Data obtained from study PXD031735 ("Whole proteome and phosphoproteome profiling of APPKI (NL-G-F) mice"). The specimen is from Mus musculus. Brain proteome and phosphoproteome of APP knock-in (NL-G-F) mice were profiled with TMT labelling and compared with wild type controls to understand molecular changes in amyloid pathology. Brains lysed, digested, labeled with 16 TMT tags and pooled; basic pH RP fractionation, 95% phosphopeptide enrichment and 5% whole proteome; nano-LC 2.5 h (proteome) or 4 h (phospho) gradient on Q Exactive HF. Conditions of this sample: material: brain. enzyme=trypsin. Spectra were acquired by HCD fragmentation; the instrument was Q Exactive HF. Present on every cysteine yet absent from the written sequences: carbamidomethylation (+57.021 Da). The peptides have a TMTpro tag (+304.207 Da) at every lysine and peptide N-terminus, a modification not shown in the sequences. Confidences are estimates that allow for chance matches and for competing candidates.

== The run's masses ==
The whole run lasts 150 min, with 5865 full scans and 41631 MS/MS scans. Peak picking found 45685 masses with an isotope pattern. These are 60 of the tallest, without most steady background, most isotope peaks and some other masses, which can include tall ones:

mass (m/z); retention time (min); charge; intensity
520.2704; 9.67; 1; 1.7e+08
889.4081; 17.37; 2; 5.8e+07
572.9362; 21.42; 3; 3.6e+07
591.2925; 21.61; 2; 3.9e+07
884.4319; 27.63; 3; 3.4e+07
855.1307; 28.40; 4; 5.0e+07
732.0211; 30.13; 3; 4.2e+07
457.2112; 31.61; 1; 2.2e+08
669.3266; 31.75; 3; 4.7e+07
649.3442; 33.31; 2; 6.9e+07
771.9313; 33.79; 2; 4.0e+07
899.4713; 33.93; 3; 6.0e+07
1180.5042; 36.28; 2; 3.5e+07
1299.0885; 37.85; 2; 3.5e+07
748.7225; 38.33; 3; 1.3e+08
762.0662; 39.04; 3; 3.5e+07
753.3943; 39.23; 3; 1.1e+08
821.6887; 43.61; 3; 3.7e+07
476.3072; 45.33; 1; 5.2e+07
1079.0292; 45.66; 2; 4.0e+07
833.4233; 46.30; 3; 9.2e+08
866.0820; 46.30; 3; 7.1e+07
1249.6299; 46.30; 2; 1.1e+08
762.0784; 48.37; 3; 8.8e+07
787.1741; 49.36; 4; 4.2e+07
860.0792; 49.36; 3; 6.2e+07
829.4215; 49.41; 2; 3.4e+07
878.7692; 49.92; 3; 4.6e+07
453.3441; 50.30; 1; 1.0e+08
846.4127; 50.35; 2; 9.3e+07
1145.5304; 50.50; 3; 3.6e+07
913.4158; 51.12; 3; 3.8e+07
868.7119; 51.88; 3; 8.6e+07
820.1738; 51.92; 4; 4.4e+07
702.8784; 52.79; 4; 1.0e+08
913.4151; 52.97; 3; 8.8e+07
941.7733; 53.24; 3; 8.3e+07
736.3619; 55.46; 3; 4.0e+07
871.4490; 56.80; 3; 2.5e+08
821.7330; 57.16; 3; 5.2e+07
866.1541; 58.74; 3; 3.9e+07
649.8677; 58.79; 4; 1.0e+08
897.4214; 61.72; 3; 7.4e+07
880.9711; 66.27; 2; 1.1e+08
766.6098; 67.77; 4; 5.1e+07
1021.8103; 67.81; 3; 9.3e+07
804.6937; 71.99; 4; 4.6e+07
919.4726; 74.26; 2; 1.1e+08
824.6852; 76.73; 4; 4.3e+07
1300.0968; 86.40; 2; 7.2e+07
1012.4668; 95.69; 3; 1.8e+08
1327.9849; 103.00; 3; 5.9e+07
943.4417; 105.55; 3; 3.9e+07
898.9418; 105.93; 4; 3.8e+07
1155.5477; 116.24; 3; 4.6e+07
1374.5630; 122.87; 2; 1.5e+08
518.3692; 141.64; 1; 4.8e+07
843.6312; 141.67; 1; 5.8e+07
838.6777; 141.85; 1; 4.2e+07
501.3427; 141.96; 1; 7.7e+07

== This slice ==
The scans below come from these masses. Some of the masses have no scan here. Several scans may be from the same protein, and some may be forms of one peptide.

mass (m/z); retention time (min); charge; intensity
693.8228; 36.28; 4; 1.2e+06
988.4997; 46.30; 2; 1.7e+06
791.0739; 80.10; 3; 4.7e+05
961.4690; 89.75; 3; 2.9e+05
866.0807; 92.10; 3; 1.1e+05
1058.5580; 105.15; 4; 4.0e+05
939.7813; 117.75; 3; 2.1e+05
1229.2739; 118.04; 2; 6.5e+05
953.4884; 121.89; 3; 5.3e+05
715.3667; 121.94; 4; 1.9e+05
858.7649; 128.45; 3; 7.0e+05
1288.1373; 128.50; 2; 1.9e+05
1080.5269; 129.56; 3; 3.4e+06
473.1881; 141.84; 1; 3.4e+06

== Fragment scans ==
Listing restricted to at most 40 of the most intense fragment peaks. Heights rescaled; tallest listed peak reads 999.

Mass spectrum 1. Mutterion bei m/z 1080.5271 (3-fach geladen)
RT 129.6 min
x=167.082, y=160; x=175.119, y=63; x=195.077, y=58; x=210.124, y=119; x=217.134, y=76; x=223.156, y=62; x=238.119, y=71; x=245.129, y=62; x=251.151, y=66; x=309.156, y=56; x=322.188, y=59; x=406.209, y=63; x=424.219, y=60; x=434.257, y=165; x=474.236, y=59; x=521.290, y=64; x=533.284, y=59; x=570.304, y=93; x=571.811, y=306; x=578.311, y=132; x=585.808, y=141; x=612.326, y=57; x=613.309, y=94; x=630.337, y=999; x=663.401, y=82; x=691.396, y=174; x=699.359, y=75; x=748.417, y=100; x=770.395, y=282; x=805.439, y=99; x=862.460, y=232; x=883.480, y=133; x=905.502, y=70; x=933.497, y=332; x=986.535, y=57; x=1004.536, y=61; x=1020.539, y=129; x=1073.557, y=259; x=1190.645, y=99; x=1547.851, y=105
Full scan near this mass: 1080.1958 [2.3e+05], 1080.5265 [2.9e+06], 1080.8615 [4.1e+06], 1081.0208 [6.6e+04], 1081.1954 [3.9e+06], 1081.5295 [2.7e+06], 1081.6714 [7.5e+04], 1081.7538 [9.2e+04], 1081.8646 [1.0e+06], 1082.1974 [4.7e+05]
Best candidate: ESGLGGGAAS(ph)PPAASPFLGLHIAS(ph)PPNFR
Certainty: leaning
Next best: ESGLGGGAASPPAAS(ph)PFLGLHIAS(ph)PPNFR (doubtful)
The peaks do not settle the modification site.
Protein: C-Jun-amino-terminal kinase-interacting protein 1 (Mapk8ip1, Q9WVI9)
Explained peaks, taking the likeliest candidate: 175.119 is y1; 322.188 is y2; 533.284 is y4; 630.337 is y5; 434.257 is b1; 521.290 is b2; 578.311 is b3; 691.396 is b4; 748.417 is b5; 805.439 is b6; 862.460 is b7; 933.497 is b8; 1004.536 is b9; 613.309 is y5-NH3; 699.359 is y6-H3PO4; 770.395 is y7-H3PO4; 883.480 is y8-H3PO4; 1020.539 is y9-H3PO4; 1190.645 is y11-H3PO4; 1547.851 is y14-H3PO4; 1073.557 is b10-H3PO4; 663.401 is a4; 905.502 is a8; 217.134 is internal PF-CO; 223.156 is internal LH-CO; 245.129 is internal PF; 251.151 is internal LH; 309.156 is internal PPN; 424.219 is internal PPAAS

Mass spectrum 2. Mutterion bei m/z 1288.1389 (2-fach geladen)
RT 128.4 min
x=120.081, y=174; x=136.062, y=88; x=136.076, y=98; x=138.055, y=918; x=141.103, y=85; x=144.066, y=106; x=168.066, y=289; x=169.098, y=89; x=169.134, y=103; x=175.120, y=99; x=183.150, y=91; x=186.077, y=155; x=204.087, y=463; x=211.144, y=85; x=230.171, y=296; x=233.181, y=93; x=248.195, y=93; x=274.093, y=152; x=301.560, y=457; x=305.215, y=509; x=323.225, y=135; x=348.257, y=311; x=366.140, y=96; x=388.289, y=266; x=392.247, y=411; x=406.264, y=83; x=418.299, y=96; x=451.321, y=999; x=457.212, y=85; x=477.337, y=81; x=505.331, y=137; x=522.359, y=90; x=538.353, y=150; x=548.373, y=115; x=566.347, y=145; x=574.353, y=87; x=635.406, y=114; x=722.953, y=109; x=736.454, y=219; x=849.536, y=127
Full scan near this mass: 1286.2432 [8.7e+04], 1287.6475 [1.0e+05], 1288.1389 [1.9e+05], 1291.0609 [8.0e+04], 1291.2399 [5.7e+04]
Best candidate: SLS(ph)TSGESLY(ph)HVLGLDK with an M+1 precursor
Certainty: doubtful
Next best: SLS(ph)TS(ph)GESLYHVLGLDK with an M+1 precursor (doubtful); SLS(ph)T(ph)SGESLYHVLGLDK with an M+1 precursor (doubtful); SLST(ph)SGESLY(ph)HVLGLDK with an M+1 precursor (doubtful)
The peaks do not settle the modification site.
Protein: DnaJ homolog subfamily C member 5 (Dnajc5, P60904), if the peptide is right
Explained peaks, taking the likeliest candidate: 451.321 is y1; 566.347 is y2; 736.454 is y4; 849.536 is y5; 392.247 is b1; 505.331 is b2; 574.353 is b3-H3PO4; 477.337 is a2; 136.076 is imm(Y); 305.215 is tag ion

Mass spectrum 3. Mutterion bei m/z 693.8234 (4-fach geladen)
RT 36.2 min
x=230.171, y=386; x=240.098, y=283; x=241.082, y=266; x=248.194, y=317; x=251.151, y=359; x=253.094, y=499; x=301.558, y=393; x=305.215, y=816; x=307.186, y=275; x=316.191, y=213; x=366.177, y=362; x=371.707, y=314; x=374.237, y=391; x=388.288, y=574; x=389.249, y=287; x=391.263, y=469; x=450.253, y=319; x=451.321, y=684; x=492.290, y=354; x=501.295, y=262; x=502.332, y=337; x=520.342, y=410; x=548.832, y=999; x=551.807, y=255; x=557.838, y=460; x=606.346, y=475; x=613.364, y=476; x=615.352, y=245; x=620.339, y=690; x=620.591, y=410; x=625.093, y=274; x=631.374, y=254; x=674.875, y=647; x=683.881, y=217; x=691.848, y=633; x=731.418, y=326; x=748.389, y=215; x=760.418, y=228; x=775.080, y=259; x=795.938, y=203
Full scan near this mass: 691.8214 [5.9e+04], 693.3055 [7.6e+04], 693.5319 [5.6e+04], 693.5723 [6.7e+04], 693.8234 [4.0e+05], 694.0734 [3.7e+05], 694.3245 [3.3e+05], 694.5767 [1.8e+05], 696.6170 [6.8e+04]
Best candidate: no peptide assigned

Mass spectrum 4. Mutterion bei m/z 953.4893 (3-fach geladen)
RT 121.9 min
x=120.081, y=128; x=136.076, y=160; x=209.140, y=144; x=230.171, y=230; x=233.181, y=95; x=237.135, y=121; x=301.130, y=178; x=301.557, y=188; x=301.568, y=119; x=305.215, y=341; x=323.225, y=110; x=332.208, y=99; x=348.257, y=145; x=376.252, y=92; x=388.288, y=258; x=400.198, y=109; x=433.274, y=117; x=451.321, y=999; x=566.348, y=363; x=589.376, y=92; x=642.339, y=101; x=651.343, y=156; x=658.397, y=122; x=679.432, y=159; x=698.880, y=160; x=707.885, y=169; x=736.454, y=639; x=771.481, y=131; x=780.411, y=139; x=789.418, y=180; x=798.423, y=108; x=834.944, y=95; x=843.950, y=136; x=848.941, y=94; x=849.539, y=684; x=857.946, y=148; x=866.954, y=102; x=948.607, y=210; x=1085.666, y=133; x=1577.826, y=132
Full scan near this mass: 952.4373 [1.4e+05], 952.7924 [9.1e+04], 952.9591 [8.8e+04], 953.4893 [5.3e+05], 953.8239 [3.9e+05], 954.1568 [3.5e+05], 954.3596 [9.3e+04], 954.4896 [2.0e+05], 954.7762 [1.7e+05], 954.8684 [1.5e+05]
Best candidate: QRS(ph)LSTSGES(ph)LYHVLGLDK
Certainty: doubtful
Next best: QRS(ph)LSTS(ph)GESLYHVLGLDK (doubtful); QRS(ph)LS(ph)TSGESLYHVLGLDK (doubtful); QRS(ph)LST(ph)SGESLYHVLGLDK (doubtful)
The peaks do not settle the modification site.
Protein: DnaJ homolog subfamily C member 5 (Dnajc5, P60904), if the peptide is right
Explained peaks, taking the likeliest candidate: 451.321 is y1; 566.348 is y2; 679.432 is y3; 736.454 is y4; 849.539 is y5; 948.607 is y6; 1085.666 is y7; 857.946 is y12++; 433.274 is b1; 589.376 is b2; 848.941 is y12-H2O++; 658.397 is b3-H3PO4; 771.481 is b4-H3PO4; 209.140 is internal HV-CO; 237.135 is internal HV; 301.130 is internal YH; 400.198 is internal YHV; 136.076 is imm(Y); 305.215 is tag ion

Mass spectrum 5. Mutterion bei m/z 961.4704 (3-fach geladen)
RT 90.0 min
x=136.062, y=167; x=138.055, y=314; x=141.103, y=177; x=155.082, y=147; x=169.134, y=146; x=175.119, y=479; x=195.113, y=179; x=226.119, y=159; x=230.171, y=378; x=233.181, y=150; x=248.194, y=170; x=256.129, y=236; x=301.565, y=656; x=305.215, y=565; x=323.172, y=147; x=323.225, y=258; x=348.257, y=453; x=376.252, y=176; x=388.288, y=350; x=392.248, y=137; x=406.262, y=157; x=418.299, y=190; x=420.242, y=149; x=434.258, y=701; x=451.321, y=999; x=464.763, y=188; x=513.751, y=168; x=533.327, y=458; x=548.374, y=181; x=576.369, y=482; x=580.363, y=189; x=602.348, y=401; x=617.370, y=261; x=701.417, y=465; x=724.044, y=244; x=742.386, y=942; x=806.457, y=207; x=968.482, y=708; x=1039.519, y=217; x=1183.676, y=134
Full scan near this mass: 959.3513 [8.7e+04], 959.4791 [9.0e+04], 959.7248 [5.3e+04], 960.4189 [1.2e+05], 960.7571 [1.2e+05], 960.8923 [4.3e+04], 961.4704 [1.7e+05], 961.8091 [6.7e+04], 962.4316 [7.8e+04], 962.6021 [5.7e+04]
Best candidate: SRS(ph)PVDSPVPASMFAPEPSSPGAAR with an M+1 precursor
Certainty: fairly confident
Protein: GTP-binding protein 1 (Gtpbp1, O08582)
Explained peaks: 175.119 is y1; 323.172 is y7++; 742.386 is y8; 968.482 is y10; 1039.519 is y11; 392.248 is b1; 513.751 is b6++; 617.370 is b3-H3PO4; 464.763 is b6-H3PO4++; 226.119 is internal PGA; 256.129 is internal PAS; 305.215 is tag ion

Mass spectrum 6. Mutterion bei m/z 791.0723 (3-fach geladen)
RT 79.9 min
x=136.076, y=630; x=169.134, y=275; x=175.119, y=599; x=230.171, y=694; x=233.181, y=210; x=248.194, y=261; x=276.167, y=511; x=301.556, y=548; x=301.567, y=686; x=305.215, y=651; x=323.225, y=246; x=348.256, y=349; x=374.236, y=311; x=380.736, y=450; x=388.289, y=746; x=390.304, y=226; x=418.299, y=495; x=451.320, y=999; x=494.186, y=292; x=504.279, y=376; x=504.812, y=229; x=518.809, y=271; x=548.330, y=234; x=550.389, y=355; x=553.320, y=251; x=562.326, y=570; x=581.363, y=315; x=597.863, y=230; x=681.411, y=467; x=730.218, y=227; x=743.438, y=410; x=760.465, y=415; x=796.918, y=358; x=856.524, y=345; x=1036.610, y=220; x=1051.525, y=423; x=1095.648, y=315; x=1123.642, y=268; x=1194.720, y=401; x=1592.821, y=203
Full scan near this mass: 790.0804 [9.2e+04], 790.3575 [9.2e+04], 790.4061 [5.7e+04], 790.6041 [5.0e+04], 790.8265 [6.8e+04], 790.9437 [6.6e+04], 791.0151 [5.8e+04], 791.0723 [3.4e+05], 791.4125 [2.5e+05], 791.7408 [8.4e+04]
Best candidate: RLGELYSVGES(ph)DKET
Certainty: fairly confident
Protein: Cadherin-8 (Cdh8, P97291)
Explained peaks: 681.411 is y3; 760.465 is b4; 380.736 is b4++; 1036.610 is b6; 518.809 is b6++; 1123.642 is b7; 562.326 is b7++; 1051.525 is y7-H3PO4; 743.438 is b4-NH3; 856.524 is b5-NH3; 553.320 is b7-H2O++; 1592.821 is b12-H3PO4; 796.918 is b12-H3PO4++; 1095.648 is a7; 136.076 is imm(Y); 305.215 is tag ion

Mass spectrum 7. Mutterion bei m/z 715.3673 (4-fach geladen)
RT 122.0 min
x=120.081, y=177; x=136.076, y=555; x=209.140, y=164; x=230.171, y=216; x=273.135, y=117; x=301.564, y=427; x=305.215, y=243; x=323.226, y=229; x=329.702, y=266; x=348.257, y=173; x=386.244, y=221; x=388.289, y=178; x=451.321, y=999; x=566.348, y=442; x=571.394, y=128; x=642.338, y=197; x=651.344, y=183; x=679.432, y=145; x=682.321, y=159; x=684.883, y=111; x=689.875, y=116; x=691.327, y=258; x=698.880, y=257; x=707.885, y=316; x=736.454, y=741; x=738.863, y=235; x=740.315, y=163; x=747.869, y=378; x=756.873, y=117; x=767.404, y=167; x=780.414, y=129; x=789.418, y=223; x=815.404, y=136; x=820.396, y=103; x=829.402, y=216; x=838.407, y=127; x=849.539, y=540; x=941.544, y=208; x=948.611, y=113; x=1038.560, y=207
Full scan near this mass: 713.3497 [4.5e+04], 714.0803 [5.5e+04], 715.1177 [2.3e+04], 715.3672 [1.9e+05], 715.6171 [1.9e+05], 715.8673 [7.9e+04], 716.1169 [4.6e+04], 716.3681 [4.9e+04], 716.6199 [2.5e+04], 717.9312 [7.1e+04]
Best candidate: QRS(ph)LSTSGES(ph)LYHVLGLDK
Certainty: doubtful
Next best: QRS(ph)LSTS(ph)GESLYHVLGLDK (doubtful); QRS(ph)LS(ph)TSGESLYHVLGLDK (doubtful); QRS(ph)LST(ph)SGESLYHVLGLDK (doubtful)
The peaks do not settle the modification site.
Protein: DnaJ homolog subfamily C member 5 (Dnajc5, P60904)
Explained peaks, taking the likeliest candidate: 451.321 is y1; 566.348 is y2; 679.432 is y3; 736.454 is y4; 849.539 is y5; 948.611 is y6; 329.702 is b3-H3PO4++; 386.244 is b4-H3PO4++; 740.315 is b10-H2O++; 756.873 is b11-H3PO4++; 838.407 is b12-H3PO4++; 136.076 is imm(Y); 305.215 is tag ion

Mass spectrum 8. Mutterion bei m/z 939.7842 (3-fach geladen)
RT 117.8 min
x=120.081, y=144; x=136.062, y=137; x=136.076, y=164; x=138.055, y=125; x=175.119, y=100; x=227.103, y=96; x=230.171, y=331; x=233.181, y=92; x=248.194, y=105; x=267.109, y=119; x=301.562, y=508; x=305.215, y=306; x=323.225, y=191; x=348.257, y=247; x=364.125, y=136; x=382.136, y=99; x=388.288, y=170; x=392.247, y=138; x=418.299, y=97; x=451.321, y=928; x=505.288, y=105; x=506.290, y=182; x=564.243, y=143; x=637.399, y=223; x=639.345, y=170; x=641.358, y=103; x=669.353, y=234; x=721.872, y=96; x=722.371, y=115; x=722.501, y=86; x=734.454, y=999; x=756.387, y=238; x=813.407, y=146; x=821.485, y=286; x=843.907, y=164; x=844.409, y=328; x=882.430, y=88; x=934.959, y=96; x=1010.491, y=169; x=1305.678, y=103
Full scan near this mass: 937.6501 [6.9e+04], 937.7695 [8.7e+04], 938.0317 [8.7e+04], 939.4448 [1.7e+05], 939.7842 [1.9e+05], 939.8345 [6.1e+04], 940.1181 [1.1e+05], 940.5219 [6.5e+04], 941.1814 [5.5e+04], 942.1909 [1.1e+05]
Best candidate: SNYSGS(ph)QLS(ph)LHEDLSPWK with an M+1 precursor
Certainty: leaning
Next best: SNYSGS(ph)QLSLHEDLS(ph)PWK with an M+1 precursor (doubtful); SNYSGSQLS(ph)LHEDLS(ph)PWK with an M+1 precursor (doubtful)
The peaks do not settle the modification site.
Protein: Protein unc-13 homolog C (Unc13c, Q8K0T7)
Explained peaks, taking the likeliest candidate: 451.321 is y1; 637.399 is y2; 734.454 is y3; 821.485 is y4; 392.247 is b1; 506.290 is b2; 669.353 is b3; 756.387 is b4; 813.407 is b5; 882.430 is b6-H3PO4; 1010.491 is b7-H3PO4; 641.358 is a3; 267.109 is internal HE; 364.125 is internal HED-H2O; 382.136 is internal HED; 136.076 is imm(Y); 305.215 is tag ion

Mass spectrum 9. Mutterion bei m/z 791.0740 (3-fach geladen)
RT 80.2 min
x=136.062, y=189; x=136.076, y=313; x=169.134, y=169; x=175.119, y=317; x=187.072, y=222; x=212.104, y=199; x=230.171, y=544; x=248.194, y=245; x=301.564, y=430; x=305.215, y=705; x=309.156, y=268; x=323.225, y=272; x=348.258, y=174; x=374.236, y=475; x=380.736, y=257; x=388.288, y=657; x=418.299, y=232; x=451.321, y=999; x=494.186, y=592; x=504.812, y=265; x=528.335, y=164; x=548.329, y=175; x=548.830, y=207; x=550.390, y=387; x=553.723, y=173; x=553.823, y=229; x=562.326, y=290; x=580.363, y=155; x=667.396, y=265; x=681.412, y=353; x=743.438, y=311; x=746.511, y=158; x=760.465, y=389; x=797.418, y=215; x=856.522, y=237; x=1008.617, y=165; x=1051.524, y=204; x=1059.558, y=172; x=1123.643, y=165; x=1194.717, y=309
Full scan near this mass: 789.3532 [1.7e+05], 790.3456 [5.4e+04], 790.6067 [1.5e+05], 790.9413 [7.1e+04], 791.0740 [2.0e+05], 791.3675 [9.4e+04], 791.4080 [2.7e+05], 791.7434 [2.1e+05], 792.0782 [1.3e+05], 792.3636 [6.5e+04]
Same precursor as scan 6 and at about the same time. The peaks in common include scan 6's b4, b4++, b7, b7++ and y3.
Best candidate: RLGELYSVGES(ph)DKET
Certainty: fairly confident
Protein: Cadherin-8 (Cdh8, P97291)
Explained peaks: 681.412 is y3; 760.465 is b4; 380.736 is b4++; 1123.643 is b7; 562.326 is b7++; 1051.524 is y7-H3PO4; 743.438 is b4-NH3; 856.522 is b5-NH3; 136.076 is imm(Y); 305.215 is tag ion

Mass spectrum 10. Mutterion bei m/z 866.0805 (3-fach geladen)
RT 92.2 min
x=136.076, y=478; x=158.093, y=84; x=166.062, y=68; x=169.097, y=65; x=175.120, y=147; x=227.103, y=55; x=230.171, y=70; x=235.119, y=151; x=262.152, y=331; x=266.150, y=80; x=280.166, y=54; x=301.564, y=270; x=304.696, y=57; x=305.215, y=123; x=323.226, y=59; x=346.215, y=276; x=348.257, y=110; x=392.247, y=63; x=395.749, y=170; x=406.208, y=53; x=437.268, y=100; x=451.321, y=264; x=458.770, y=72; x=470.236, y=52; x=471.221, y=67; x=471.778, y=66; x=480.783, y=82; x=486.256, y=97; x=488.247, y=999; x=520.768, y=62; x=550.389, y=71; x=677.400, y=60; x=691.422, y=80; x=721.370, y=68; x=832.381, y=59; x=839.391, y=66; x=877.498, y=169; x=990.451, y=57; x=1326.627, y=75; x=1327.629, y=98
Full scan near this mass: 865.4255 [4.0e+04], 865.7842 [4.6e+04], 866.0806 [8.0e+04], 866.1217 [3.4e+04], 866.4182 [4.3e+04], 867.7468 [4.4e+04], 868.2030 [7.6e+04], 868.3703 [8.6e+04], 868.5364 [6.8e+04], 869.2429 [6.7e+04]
Best candidate: RFT(ph)VT(ph)SLPPAASAASADPESR with an M+1 precursor
Certainty: fairly confident
Next best: RFT(ph)VTS(ph)LPPAASAASADPESR with an M+1 precursor (doubtful)
The peaks do not settle the modification site.
Protein: Solute carrier family 12 member 5 (Slc12a5, Q91V14)
Explained peaks, taking the likeliest candidate: 175.120 is y1; 262.152 is y2; 488.247 is y4; 832.381 is y8; 990.451 is y10; 1326.627 is y14; 304.696 is b2++; 158.093 is y1-NH3; 470.236 is y4-H2O; 471.221 is y4-NH3; 691.422 is b3-H3PO4; 346.215 is b3-H3PO4++; 395.749 is b4-H3PO4++; 486.256 is b5-H3PO4++; 169.097 is internal PA; 227.103 is internal PE; 266.150 is internal PPA; 305.215 is tag ion; 1327.629 is y14 isotope

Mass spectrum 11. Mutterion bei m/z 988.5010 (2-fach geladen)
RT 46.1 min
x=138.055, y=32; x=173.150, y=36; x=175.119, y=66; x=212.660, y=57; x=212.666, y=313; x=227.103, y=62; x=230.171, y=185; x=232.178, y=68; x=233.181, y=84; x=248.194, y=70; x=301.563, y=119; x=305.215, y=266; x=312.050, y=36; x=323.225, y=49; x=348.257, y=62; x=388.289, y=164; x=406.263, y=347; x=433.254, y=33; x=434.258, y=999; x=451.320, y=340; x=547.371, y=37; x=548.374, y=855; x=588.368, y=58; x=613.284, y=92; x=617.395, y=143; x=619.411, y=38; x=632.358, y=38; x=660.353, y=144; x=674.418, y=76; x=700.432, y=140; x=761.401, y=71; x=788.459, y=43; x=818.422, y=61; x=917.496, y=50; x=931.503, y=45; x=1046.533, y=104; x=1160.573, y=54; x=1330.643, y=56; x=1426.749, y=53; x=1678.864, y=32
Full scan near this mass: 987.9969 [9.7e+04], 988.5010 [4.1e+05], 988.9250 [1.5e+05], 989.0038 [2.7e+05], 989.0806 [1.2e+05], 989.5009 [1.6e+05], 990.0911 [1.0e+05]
Best candidate: EPETGLDNTS(ph)PK
Certainty: confident
Protein: Cyclin-G-associated kinase (Gak, Q99KY4)
Explained peaks: 451.320 is y1; 548.374 is y2; 434.258 is b1; 660.353 is b3; 761.401 is b4; 818.422 is b5; 931.503 is b6; 1046.533 is b7; 1160.573 is b8; 617.395 is y3-H3PO4; 1330.643 is b10-H3PO4; 406.263 is a1; 632.358 is a3; 227.103 is internal PE; 613.284 is internal PETGLD; 305.215 is tag ion

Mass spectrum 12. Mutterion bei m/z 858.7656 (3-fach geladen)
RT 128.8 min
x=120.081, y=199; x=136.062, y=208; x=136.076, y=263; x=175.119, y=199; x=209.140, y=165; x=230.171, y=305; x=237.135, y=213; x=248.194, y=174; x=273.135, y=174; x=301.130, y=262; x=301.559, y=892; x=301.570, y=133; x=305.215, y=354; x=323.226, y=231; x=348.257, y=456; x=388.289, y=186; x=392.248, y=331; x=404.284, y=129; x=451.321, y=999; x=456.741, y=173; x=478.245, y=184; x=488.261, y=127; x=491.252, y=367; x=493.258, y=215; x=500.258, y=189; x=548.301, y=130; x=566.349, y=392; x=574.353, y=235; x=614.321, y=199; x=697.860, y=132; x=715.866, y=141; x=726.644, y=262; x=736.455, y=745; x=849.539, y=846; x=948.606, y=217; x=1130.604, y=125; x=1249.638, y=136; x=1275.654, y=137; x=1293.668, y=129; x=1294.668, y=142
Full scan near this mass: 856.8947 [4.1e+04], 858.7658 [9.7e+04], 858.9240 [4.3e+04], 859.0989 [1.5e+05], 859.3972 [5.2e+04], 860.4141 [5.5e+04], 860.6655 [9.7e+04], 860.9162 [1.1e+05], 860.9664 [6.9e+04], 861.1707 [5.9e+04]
Best candidate: SLS(ph)TSGES(ph)LYHVLGLDK
Certainty: doubtful
Next best: SLS(ph)TS(ph)GESLYHVLGLDK (doubtful); SLS(ph)T(ph)SGESLYHVLGLDK (doubtful); SLS(ph)TSGESLY(ph)HVLGLDK (doubtful)
The peaks do not settle the modification site.
Protein: DnaJ homolog subfamily C member 5 (Dnajc5, P60904), if the peptide is right
Explained peaks, taking the likeliest candidate: 451.321 is y1; 566.349 is y2; 736.455 is y4; 849.539 is y5; 948.606 is y6; 392.248 is b1; 574.353 is b3-H3PO4; 136.076 is imm(Y); 305.215 is tag ion

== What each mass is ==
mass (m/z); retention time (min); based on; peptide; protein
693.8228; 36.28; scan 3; unlabelled; -
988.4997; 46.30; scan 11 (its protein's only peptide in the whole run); EPETGLDNTS(ph)PK; Gak (rests on one peptide)
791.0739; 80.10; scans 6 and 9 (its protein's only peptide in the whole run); RLGELYSVGES(ph)DKET; Cdh8 (rests on one peptide)
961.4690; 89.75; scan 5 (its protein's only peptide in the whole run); SRS(ph)PVDSPVPASMFAPEPSSPGAAR with an M+1 precursor; Gtpbp1 (rests on one peptide)
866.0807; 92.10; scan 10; RFT(ph)VT(ph)SLPPAASAASADPESR with an M+1 precursor (site uncertain); Slc12a5
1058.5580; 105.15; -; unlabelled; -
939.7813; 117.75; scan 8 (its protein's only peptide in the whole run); SNYSGS(ph)QLS(ph)LHEDLSPWK with an M+1 precursor (site uncertain); Unc13c (rests on one peptide)
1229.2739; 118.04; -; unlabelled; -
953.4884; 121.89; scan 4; QRS(ph)LSTSGES(ph)LYHVLGLDK (only a guess); Dnajc5, if the peptide is right
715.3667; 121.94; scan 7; QRS(ph)LSTSGES(ph)LYHVLGLDK (site uncertain); Dnajc5
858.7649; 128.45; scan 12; SLS(ph)TSGES(ph)LYHVLGLDK (only a guess); Dnajc5, if the peptide is right
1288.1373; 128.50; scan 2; SLS(ph)TSGESLY(ph)HVLGLDK with an M+1 precursor (only a guess); Dnajc5, if the peptide is right
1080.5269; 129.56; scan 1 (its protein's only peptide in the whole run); ESGLGGGAAS(ph)PPAASPFLGLHIAS(ph)PPNFR (site uncertain); Mapk8ip1 (rests on one peptide)
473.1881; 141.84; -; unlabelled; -